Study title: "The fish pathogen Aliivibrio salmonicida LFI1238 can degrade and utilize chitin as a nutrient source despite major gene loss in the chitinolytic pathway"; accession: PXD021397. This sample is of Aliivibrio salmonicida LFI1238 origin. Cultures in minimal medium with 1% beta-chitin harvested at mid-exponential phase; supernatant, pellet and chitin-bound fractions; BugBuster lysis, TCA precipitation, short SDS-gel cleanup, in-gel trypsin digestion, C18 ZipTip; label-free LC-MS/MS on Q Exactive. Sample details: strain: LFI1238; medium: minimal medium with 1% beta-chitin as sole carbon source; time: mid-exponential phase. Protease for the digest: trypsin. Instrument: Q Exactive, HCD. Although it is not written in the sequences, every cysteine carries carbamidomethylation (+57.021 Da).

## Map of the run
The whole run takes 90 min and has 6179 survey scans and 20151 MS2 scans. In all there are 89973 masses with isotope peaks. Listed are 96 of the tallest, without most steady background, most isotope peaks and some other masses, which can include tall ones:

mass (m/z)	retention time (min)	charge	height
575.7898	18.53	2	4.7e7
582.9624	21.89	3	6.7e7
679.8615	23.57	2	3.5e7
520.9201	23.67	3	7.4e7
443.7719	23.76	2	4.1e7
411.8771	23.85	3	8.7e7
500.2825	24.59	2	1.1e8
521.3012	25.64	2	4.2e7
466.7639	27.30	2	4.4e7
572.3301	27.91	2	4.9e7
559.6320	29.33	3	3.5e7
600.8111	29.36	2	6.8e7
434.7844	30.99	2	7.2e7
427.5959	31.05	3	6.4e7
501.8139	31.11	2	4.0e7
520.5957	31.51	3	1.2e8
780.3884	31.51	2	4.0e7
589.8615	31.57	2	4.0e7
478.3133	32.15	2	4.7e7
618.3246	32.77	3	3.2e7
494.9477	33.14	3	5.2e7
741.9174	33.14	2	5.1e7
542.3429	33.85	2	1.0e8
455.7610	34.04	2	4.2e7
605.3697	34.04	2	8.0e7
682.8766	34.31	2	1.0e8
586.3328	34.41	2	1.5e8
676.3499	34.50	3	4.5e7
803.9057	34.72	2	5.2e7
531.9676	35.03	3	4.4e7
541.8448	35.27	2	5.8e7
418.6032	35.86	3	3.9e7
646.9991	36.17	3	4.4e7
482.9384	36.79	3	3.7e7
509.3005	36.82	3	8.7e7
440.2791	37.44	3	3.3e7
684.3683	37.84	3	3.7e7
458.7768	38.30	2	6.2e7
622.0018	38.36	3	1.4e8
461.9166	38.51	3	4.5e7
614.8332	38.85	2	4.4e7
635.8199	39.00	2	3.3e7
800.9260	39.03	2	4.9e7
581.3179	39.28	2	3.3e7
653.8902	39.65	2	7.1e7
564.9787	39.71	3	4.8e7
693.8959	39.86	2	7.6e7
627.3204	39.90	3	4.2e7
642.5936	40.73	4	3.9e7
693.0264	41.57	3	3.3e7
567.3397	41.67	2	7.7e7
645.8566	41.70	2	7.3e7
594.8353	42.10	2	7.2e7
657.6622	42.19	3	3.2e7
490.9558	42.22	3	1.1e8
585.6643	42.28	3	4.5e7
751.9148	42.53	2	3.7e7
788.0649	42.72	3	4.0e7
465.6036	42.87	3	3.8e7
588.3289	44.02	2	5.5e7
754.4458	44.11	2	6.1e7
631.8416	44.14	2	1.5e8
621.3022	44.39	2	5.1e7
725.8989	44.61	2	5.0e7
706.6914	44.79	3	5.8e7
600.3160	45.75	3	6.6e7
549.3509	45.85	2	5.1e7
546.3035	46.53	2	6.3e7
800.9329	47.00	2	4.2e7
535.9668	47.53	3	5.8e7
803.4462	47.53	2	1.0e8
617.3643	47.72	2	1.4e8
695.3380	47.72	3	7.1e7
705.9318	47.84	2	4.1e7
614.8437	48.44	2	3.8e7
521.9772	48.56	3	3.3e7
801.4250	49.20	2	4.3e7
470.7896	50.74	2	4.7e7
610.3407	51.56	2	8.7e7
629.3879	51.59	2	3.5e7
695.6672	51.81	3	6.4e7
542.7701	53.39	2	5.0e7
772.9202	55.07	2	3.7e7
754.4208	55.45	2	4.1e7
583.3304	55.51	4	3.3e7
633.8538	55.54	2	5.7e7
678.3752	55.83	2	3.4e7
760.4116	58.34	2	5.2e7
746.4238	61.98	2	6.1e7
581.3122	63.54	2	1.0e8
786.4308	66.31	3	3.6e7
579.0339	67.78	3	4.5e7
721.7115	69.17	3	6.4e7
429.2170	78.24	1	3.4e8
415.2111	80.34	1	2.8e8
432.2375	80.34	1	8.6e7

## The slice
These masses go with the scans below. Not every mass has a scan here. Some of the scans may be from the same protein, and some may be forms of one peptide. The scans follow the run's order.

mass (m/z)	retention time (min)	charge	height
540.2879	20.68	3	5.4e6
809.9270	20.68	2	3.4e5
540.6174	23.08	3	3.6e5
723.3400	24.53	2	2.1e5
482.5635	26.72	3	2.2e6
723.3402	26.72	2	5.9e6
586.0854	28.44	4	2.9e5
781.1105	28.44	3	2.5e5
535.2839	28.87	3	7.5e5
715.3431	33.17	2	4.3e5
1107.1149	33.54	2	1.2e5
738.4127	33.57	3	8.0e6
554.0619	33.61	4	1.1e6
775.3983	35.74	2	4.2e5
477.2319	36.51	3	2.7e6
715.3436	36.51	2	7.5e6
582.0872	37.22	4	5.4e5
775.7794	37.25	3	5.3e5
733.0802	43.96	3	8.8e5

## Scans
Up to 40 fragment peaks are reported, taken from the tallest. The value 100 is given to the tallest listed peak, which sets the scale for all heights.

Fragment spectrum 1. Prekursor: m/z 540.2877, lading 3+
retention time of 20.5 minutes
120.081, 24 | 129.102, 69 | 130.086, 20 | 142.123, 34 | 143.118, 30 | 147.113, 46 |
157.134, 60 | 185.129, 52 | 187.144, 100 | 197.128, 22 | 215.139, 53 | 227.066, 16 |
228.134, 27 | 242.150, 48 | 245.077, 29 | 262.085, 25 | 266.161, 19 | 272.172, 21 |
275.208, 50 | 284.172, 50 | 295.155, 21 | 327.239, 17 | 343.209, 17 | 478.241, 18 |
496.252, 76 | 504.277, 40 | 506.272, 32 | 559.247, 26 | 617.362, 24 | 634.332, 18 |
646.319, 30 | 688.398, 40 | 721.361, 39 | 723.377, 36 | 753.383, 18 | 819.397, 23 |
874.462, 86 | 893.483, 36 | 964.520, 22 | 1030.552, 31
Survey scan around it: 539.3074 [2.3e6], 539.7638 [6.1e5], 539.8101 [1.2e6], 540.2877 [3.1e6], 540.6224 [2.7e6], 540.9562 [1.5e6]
Labelled peaks: 129.102 -> y1-H2O+, 130.086 -> y1-NH3+, 147.113 -> y1+, 187.144 -> a2+, 197.128 -> b2-H2O+, 215.139 -> b2+, 275.208 -> y2+, 504.277 -> y4+, 617.362 -> y5+, 646.319 -> b6+, 688.398 -> y6+, 753.383 -> y14++, 874.462 -> y8+, 1030.552 -> y10+
Match: ITLNM(ox)GVGEAINDKK
Estimated confidence: 99%
Likely interfering peptide: IAGINIPDHK (2+), giving 185.129 -> b2+, 242.150 -> b3+, 284.172 -> y2+, 496.252 -> y4+, 723.377 -> y6+, 893.483 -> y8+, 964.520 -> y9+

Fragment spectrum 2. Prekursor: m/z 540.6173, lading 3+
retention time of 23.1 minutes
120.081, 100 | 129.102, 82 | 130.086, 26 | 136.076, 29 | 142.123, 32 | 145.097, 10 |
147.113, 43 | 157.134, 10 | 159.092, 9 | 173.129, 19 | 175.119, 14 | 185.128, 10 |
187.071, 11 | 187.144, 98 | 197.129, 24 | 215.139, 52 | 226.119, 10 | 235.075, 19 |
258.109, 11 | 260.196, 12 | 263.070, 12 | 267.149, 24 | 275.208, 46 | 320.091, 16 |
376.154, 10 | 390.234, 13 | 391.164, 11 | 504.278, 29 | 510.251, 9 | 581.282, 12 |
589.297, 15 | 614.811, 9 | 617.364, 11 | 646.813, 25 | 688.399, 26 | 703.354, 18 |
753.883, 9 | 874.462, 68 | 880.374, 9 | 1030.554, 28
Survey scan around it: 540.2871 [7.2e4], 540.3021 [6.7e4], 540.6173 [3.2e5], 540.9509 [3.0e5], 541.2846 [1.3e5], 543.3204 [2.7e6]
Compared with scan 1, this peptide measures about 0.99 Da heavier. Shared peaks include that scan's b2+, y1+, y2+, y4+, y5+, y6+, y8+ and y10+. Shifted by that mass, divided by the ion's charge: that scan's y14++ to 753.883.
Labelled peaks: 129.102 -> y1-H2O+, 130.086 -> y1-NH3+, 147.113 -> y1+, 157.134 -> internal AI-CO, 185.128 -> internal AI, 187.071 -> internal GE, 187.144 -> a2+, 197.129 -> b2-H2O+, 215.139 -> b2+, 235.075 -> internal N(deam)M(ox)-CO, 258.109 -> internal GEA, 263.070 -> internal N(deam)M(ox), 275.208 -> y2+, 320.091 -> internal N(deam)M(ox)G, 376.154 -> internal LN(deam)M(ox), 390.234 -> y3+, 504.278 -> y4+, 589.297 -> y11++, 614.811 -> y12-CH4SO++, 617.364 -> y5+, 646.813 -> y12++, 688.399 -> y6+, 703.354 -> y13++, 753.883 -> y14++, 874.462 -> y8+, 1030.554 -> y10+
Match: ITLN(deam)M(ox)GVGEAINDKK
Estimated confidence: 99%

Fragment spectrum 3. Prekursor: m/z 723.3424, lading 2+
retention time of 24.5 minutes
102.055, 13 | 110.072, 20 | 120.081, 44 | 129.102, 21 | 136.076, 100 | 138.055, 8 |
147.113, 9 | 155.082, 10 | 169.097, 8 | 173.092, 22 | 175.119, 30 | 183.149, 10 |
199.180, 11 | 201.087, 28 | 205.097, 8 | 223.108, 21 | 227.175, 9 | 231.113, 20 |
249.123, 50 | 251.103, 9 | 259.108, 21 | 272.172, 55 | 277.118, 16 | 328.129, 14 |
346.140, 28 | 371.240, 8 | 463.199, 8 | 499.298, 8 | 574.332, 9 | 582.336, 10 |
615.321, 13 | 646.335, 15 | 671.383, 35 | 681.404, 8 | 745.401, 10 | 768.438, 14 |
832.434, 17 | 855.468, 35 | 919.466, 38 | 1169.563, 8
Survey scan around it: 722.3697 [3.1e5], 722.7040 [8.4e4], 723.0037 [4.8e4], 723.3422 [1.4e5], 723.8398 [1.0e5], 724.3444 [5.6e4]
Labelled peaks: 102.055 -> a1+, 120.081 -> imm. F, 136.076 -> imm. Y, 175.119 -> y1+, 223.108 -> internal SY-CO, 249.123 -> a2+, 251.103 -> internal SY, 259.108 -> b2-H2O+, 272.172 -> y2+, 277.118 -> b2+, 346.140 -> b3-H2O+, 371.240 -> y3+, 499.298 -> y4+, 582.336 -> y5-CH4SO+, 646.335 -> y5+, 681.404 -> y6-CH4SO+, 745.401 -> y6+, 768.438 -> y7-CH4SO+, 832.434 -> y7+, 855.468 -> y8-CH4SO+, 919.466 -> y8+, 1169.563 -> y10+
Match: EFSYSSVM(ox)QVPR
Estimated confidence: 99%

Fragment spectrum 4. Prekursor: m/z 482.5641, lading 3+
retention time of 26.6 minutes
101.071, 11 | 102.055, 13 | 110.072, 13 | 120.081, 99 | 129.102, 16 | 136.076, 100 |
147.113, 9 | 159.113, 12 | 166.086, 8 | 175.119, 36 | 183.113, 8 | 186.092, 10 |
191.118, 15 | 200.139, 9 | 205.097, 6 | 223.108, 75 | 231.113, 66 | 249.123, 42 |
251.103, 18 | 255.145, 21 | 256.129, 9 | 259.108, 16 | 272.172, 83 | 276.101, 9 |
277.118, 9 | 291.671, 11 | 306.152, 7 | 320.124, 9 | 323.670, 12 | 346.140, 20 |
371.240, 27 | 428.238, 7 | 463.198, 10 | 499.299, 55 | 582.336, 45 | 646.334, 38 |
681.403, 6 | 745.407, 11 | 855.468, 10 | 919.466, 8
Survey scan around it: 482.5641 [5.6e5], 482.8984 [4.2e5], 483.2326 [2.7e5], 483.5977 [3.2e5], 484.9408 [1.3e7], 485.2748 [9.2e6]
The same neutral mass as scan 3, at another charge, but 2 min later. The peaks in common include scan 3's b2+, y1+, y2+, y3+, y4+, y5+, y6+ and y8+.
Labelled peaks: 101.071 -> imm. Q, 102.055 -> a1+, 120.081 -> imm. F, 136.076 -> imm. Y, 175.119 -> y1+, 223.108 -> internal SY-CO, 249.123 -> a2+, 251.103 -> internal SY, 255.145 -> y2-NH3+, 259.108 -> b2-H2O+, 272.172 -> y2+, 276.101 -> internal M(ox)Q, 277.118 -> b2+, 291.671 -> y5-CH4SO++, 323.670 -> y5++, 346.140 -> b3-H2O+, 371.240 -> y3+, 499.299 -> y4+, 582.336 -> y5-CH4SO+, 646.334 -> y5+, 681.403 -> y6-CH4SO+, 745.407 -> y6+, 855.468 -> y8-CH4SO+, 919.466 -> y8+
Match: EFSYSSVM(ox)QVPR
Estimated confidence: 99%

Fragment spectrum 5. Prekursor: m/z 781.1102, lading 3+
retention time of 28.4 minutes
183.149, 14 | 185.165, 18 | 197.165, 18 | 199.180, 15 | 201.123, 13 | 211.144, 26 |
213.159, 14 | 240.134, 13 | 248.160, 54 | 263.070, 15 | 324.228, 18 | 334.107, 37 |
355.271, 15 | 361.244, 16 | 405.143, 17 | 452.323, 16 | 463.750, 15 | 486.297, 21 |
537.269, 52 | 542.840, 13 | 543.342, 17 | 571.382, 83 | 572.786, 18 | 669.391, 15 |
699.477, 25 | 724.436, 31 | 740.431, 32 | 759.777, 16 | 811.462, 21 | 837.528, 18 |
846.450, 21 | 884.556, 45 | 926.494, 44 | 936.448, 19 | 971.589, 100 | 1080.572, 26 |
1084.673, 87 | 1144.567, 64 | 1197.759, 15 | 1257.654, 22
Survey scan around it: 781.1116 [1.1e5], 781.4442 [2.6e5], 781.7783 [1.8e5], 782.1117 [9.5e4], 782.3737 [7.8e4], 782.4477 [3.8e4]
Labelled peaks: 183.149 -> internal PL-CO, 201.123 -> internal IS, 211.144 -> internal PL, 248.160 -> y2+, 263.070 -> internal DM(ox), 324.228 -> internal PLI, 334.107 -> internal ADM(ox), 355.271 -> b3+, 361.244 -> y3+, 405.143 -> internal AADM(ox), 452.323 -> internal KPLI, 463.750 -> b9++, 486.297 -> y9++, 537.269 -> b10++, 542.840 -> y10++, 543.342 -> y10++ 13C, 571.382 -> y5+, 572.786 -> b11++, 669.391 -> b6+, 699.477 -> y6+, 740.431 -> b7+, 759.777 -> p-CH4SO+++, 811.462 -> b8+, 884.556 -> y8+, 926.494 -> b9+, 971.589 -> y9+, 1080.572 -> b11-CH4SO+, 1084.673 -> y10+, 1144.567 -> b11+, 1197.759 -> y11+, 1257.654 -> b12+
Match: KLLENAAADM(ox)AIISGQKPLITK
Estimated confidence: 99%

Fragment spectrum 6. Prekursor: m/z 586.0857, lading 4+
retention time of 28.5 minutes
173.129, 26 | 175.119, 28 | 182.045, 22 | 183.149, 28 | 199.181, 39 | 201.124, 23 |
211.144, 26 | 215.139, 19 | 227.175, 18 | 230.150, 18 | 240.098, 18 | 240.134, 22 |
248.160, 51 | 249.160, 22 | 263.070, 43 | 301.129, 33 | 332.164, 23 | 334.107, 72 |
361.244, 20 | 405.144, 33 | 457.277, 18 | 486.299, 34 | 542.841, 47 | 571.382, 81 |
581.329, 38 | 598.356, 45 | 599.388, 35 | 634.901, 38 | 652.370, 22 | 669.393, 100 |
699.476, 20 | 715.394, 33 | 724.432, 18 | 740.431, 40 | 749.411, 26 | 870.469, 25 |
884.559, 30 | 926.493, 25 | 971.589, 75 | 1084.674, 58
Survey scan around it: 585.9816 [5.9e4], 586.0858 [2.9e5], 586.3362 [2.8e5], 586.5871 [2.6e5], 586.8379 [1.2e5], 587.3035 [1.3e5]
Same neutral mass as scan 5, at another charge and at about the same time. Shared peaks include that scan's y3+, y5+, y6+, y8+, y9+, y9++, y10+ and y10++.
Labelled peaks: 173.129 -> internal IS-CO, 183.149 -> internal PL-CO, 199.181 -> internal LL-CO, 201.124 -> internal IS, 211.144 -> internal PL, 215.139 -> internal IT, 227.175 -> internal LL, 230.150 -> y2-H2O+, 248.160 -> y2+, 263.070 -> internal DM(ox), 332.164 -> internal M(ox)AI, 334.107 -> internal ADM(ox), 361.244 -> y3+, 405.144 -> internal AADM(ox), 486.299 -> y9++, 542.841 -> y10++, 571.382 -> y5+, 581.329 -> b5-NH3+, 598.356 -> b5+, 599.388 -> y11++, 634.901 -> y12++, 652.370 -> b6-NH3+, 669.393 -> b6+, 699.476 -> y6+, 740.431 -> b7+, 884.559 -> y8+, 926.493 -> b9+, 971.589 -> y9+, 1084.674 -> y10+
Match: KLLENAAADM(ox)AIISGQKPLITK
Estimated confidence: 99%

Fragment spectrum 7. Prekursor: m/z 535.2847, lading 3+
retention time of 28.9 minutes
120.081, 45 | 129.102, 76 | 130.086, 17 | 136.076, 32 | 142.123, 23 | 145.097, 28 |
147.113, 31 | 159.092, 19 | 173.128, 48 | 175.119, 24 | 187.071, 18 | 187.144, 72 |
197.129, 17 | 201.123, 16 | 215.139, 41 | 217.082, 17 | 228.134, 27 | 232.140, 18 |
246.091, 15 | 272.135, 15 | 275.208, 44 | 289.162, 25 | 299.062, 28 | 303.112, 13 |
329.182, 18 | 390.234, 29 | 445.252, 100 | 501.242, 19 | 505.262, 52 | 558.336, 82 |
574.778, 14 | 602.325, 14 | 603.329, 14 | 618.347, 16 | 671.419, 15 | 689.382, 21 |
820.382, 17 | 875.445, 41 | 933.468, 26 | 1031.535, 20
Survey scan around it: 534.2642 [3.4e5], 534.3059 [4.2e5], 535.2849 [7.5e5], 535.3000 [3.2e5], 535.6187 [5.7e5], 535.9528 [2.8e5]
Compared with scan 2, the neutral mass is about 16.00 Da lighter. The peaks in common include that scan's b2+, y1+, y2+ and y3+.
Labelled peaks: 129.102 -> y1-H2O+, 130.086 -> y1-NH3+, 147.113 -> y1+, 187.144 -> a2+, 197.129 -> b2-H2O+, 215.139 -> b2+, 275.208 -> y2+, 303.112 -> internal NMG, 329.182 -> internal TLN, 390.234 -> y3+, 505.262 -> y4+, 618.347 -> y5+, 689.382 -> y6+, 875.445 -> y8+, 1031.535 -> y10+
Match: ITLNMGVGEAIN(deam)DKK
Estimated confidence: 99%

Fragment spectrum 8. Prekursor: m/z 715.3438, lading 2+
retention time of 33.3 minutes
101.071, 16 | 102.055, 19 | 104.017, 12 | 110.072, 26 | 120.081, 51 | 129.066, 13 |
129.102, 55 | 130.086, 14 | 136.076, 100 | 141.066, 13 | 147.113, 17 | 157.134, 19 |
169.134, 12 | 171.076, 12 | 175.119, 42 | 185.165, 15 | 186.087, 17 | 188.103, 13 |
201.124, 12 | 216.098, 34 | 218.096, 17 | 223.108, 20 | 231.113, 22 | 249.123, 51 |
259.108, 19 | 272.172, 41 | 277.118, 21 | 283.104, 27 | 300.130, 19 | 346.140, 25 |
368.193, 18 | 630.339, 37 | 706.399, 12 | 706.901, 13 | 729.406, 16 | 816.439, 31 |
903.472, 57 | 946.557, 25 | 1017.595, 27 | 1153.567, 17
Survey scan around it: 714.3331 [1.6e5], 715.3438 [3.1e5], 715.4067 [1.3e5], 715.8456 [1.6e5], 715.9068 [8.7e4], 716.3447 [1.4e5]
Compared with scan 3, this peptide measures about 16.00 Da lighter. Recurring here: that scan's b2+, y1+ and y2+. Moved by the same mass: scan 3's y5+ to 630.339, y6+ to 729.406, y7+ to 816.439, y8+ to 903.472, y10+ to 1153.567.
Labelled peaks: 101.071 -> imm. Q, 102.055 -> a1+, 120.081 -> imm. F, 136.076 -> imm. Y, 175.119 -> y1+, 249.123 -> a2+, 259.108 -> b2-H2O+, 272.172 -> y2+, 277.118 -> b2+, 346.140 -> b3-H2O+, 630.339 -> y5+, 729.406 -> y6+, 816.439 -> y7+, 903.472 -> y8+, 1153.567 -> y10+
Match: EFSYSSVMQVPR
Estimated confidence: 99%

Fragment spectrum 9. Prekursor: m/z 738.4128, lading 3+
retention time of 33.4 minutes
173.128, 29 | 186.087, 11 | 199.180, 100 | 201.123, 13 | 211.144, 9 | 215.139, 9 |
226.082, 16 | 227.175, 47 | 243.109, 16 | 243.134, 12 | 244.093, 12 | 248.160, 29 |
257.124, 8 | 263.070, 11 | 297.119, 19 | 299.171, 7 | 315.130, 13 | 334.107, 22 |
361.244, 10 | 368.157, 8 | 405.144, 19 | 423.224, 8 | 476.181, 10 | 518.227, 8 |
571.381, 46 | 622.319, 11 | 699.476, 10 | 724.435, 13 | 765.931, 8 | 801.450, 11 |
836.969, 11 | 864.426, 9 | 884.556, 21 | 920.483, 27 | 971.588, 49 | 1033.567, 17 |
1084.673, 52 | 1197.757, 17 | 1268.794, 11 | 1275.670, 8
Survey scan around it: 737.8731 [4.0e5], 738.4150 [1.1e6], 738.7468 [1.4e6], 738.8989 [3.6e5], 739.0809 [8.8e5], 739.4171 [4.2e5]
Against scan 5, the neutral mass is about 128.09 Da lighter. The peaks in common include scan 5's y2+, y3+, y5+, y6+, y8+, y9+, y10+ and y11+. Moved by the same mass: scan 5's b3+ to 227.175 (b2+ here).
Labelled peaks: 173.128 -> internal IS-CO, 186.087 -> internal NA, 199.180 -> a2+, 201.123 -> internal IS, 211.144 -> internal PL, 215.139 -> internal IT, 226.082 -> internal EN-H2O, 227.175 -> b2+, 243.134 -> internal LE, 244.093 -> internal EN, 248.160 -> y2+, 257.124 -> internal NAA, 263.070 -> internal DM(ox), 297.119 -> internal ENA-H2O, 315.130 -> internal ENA, 334.107 -> internal ADM(ox), 361.244 -> y3+, 405.144 -> internal AADM(ox), 571.381 -> y5+, 699.476 -> y6+, 765.931 -> y14++, 801.450 -> y15++, 836.969 -> y16++, 884.556 -> y8+, 971.588 -> y9+, 1084.673 -> y10+, 1197.757 -> y11+, 1268.794 -> y12+
Match: LLENAAADM(ox)AIISGQKPLITK
Estimated confidence: 99%

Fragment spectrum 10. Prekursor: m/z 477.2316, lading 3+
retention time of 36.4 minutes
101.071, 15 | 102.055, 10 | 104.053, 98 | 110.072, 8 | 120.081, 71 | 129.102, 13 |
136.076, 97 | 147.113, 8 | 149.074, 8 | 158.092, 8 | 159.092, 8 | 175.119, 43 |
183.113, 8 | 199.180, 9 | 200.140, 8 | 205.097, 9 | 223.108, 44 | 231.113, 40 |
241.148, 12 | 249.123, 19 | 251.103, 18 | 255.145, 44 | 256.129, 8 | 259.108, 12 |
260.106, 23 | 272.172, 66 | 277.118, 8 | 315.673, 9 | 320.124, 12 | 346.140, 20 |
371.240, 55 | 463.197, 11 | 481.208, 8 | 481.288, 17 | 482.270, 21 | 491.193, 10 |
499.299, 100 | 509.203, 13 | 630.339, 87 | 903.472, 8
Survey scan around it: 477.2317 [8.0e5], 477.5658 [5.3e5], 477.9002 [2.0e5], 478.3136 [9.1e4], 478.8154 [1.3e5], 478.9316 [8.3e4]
Same neutral mass as scan 8, in a different charge state, but 3 min later. Recurring here: scan 8's b2+, y1+, y2+, y5+ and y8+.
Labelled peaks: 101.071 -> imm. Q, 102.055 -> a1+, 104.053 -> imm. M, 120.081 -> imm. F, 136.076 -> imm. Y, 158.092 -> y1-NH3+, 175.119 -> y1+, 223.108 -> internal SY-CO, 249.123 -> a2+, 251.103 -> internal SY, 255.145 -> y2-NH3+, 259.108 -> b2-H2O+, 260.106 -> internal MQ, 272.172 -> y2+, 277.118 -> b2+, 315.673 -> y5++, 346.140 -> b3-H2O+, 371.240 -> y3+, 481.288 -> y4-H2O+, 482.270 -> y4-NH3+, 499.299 -> y4+, 509.203 -> b4-H2O+, 630.339 -> y5+, 903.472 -> y8+
Match: EFSYSSVMQVPR
Estimated confidence: 99%

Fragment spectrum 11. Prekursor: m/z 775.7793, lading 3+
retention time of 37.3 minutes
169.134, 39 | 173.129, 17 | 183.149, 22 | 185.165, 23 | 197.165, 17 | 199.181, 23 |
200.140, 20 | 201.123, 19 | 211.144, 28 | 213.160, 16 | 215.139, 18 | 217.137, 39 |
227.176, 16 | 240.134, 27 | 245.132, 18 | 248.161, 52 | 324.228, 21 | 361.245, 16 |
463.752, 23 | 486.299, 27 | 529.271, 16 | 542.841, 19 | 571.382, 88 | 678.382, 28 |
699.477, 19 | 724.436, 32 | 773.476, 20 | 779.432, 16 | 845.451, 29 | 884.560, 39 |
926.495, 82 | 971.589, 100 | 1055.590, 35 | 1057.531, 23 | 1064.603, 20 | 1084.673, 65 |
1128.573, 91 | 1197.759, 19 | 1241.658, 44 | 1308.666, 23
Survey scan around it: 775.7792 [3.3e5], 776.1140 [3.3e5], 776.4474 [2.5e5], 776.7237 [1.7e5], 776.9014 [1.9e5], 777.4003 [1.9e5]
Against scan 5, this peptide measures about 15.99 Da lighter. Recurring here: that scan's y5+, y6+, y8+, y9+, y9++, y10+, y10++ and y11+. Moved by the same mass, divided by the ion's charge: that scan's b10++ to 529.271, b11+ to 1128.573, b12+ to 1241.658.
Labelled peaks: 169.134 -> b3-H2O++, 173.129 -> internal IS-CO, 183.149 -> internal PL-CO, 199.181 -> internal LL-CO, 201.123 -> internal IS, 211.144 -> internal PL, 215.139 -> internal IT, 227.176 -> internal LL, 248.161 -> y2+, 324.228 -> internal PLI, 361.245 -> y3+, 463.752 -> b9++, 486.299 -> y9++, 529.271 -> b10++, 542.841 -> y10++, 571.382 -> y5+, 699.477 -> y6+, 884.560 -> y8+, 926.495 -> b9+, 971.589 -> y9+, 1057.531 -> b10+, 1084.673 -> y10+, 1128.573 -> b11+, 1197.759 -> y11+, 1241.658 -> b12+
Match: KLLENAAADMAIISGQKPLITK
Estimated confidence: 90%

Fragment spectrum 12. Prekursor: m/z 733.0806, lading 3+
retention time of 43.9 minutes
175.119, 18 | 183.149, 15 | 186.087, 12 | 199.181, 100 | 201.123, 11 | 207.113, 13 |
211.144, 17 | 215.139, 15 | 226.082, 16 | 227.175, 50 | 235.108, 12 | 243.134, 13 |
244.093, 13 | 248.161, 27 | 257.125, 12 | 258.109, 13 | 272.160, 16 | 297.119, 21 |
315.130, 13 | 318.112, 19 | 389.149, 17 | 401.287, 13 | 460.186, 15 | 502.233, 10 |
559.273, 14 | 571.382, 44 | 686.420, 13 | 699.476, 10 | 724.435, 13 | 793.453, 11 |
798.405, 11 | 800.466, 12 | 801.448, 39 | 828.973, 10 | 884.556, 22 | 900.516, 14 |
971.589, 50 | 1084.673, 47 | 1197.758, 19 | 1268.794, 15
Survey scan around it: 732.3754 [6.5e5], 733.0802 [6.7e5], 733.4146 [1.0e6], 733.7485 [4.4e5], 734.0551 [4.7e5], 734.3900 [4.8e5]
Relative to scan 9, the neutral mass is about 16.00 Da lighter. Shared peaks include that scan's y2+, y5+, y6+, y8+, y9+, y10+, y11+ and y12+. Moved by the same mass, divided by the ion's charge: scan 9's y15++ to 793.453, y16++ to 828.973.
Labelled peaks: 183.149 -> internal PL-CO, 186.087 -> internal NA, 199.181 -> a2+, 201.123 -> internal IS, 211.144 -> internal PL, 215.139 -> internal IT, 226.082 -> internal EN-H2O, 227.175 -> b2+, 243.134 -> internal LE, 244.093 -> internal EN, 248.161 -> y2+, 257.125 -> internal NAA, 258.109 -> internal AAD, 297.119 -> internal ENA-H2O, 315.130 -> internal ENA, 318.112 -> internal ADM, 389.149 -> internal AADM, 571.382 -> y5+, 699.476 -> y6+, 793.453 -> y15++, 798.405 -> b8+, 828.973 -> y16++, 884.556 -> y8+, 971.589 -> y9+, 1084.673 -> y10+, 1197.758 -> y11+, 1268.794 -> y12+
Match: LLENAAADMAIISGQKPLITK
Estimated confidence: 99%

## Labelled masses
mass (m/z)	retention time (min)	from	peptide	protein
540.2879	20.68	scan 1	ITLNM(ox)GVGEAINDKK	rplE
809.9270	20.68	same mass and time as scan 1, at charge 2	ITLNM(ox)GVGEAINDKK	rplE
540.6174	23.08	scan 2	ITLN(deam)M(ox)GVGEAINDKK	rplE
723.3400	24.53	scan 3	EFSYSSVM(ox)QVPR	rplE
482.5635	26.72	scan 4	EFSYSSVM(ox)QVPR	rplE
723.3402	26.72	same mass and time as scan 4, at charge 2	EFSYSSVM(ox)QVPR	rplE
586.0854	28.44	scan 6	KLLENAAADM(ox)AIISGQKPLITK	rplE
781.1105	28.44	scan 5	KLLENAAADM(ox)AIISGQKPLITK	rplE
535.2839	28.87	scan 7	ITLNMGVGEAIN(deam)DKK	rplE
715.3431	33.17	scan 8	EFSYSSVMQVPR	rplE
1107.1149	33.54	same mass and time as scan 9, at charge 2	LLENAAADM(ox)AIISGQKPLITK	rplE
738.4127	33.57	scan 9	LLENAAADM(ox)AIISGQKPLITK	rplE
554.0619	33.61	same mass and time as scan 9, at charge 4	LLENAAADM(ox)AIISGQKPLITK	rplE
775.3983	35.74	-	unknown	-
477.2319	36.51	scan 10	EFSYSSVMQVPR	rplE
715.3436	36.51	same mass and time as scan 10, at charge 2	EFSYSSVMQVPR	rplE
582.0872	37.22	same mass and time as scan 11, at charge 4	KLLENAAADMAIISGQKPLITK	rplE
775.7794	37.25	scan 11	KLLENAAADMAIISGQKPLITK	rplE
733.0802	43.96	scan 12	LLENAAADMAIISGQKPLITK	rplE

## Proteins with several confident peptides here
- Scans 1, 2, 3, 4, 5, 6, 7, 8, 9, 10, 11 and 12: 4 peptides of Large ribosomal subunit protein uL5 (rplE, B6EPT7). These scans cover residues 19-30 and 34-69 of its 179 residues.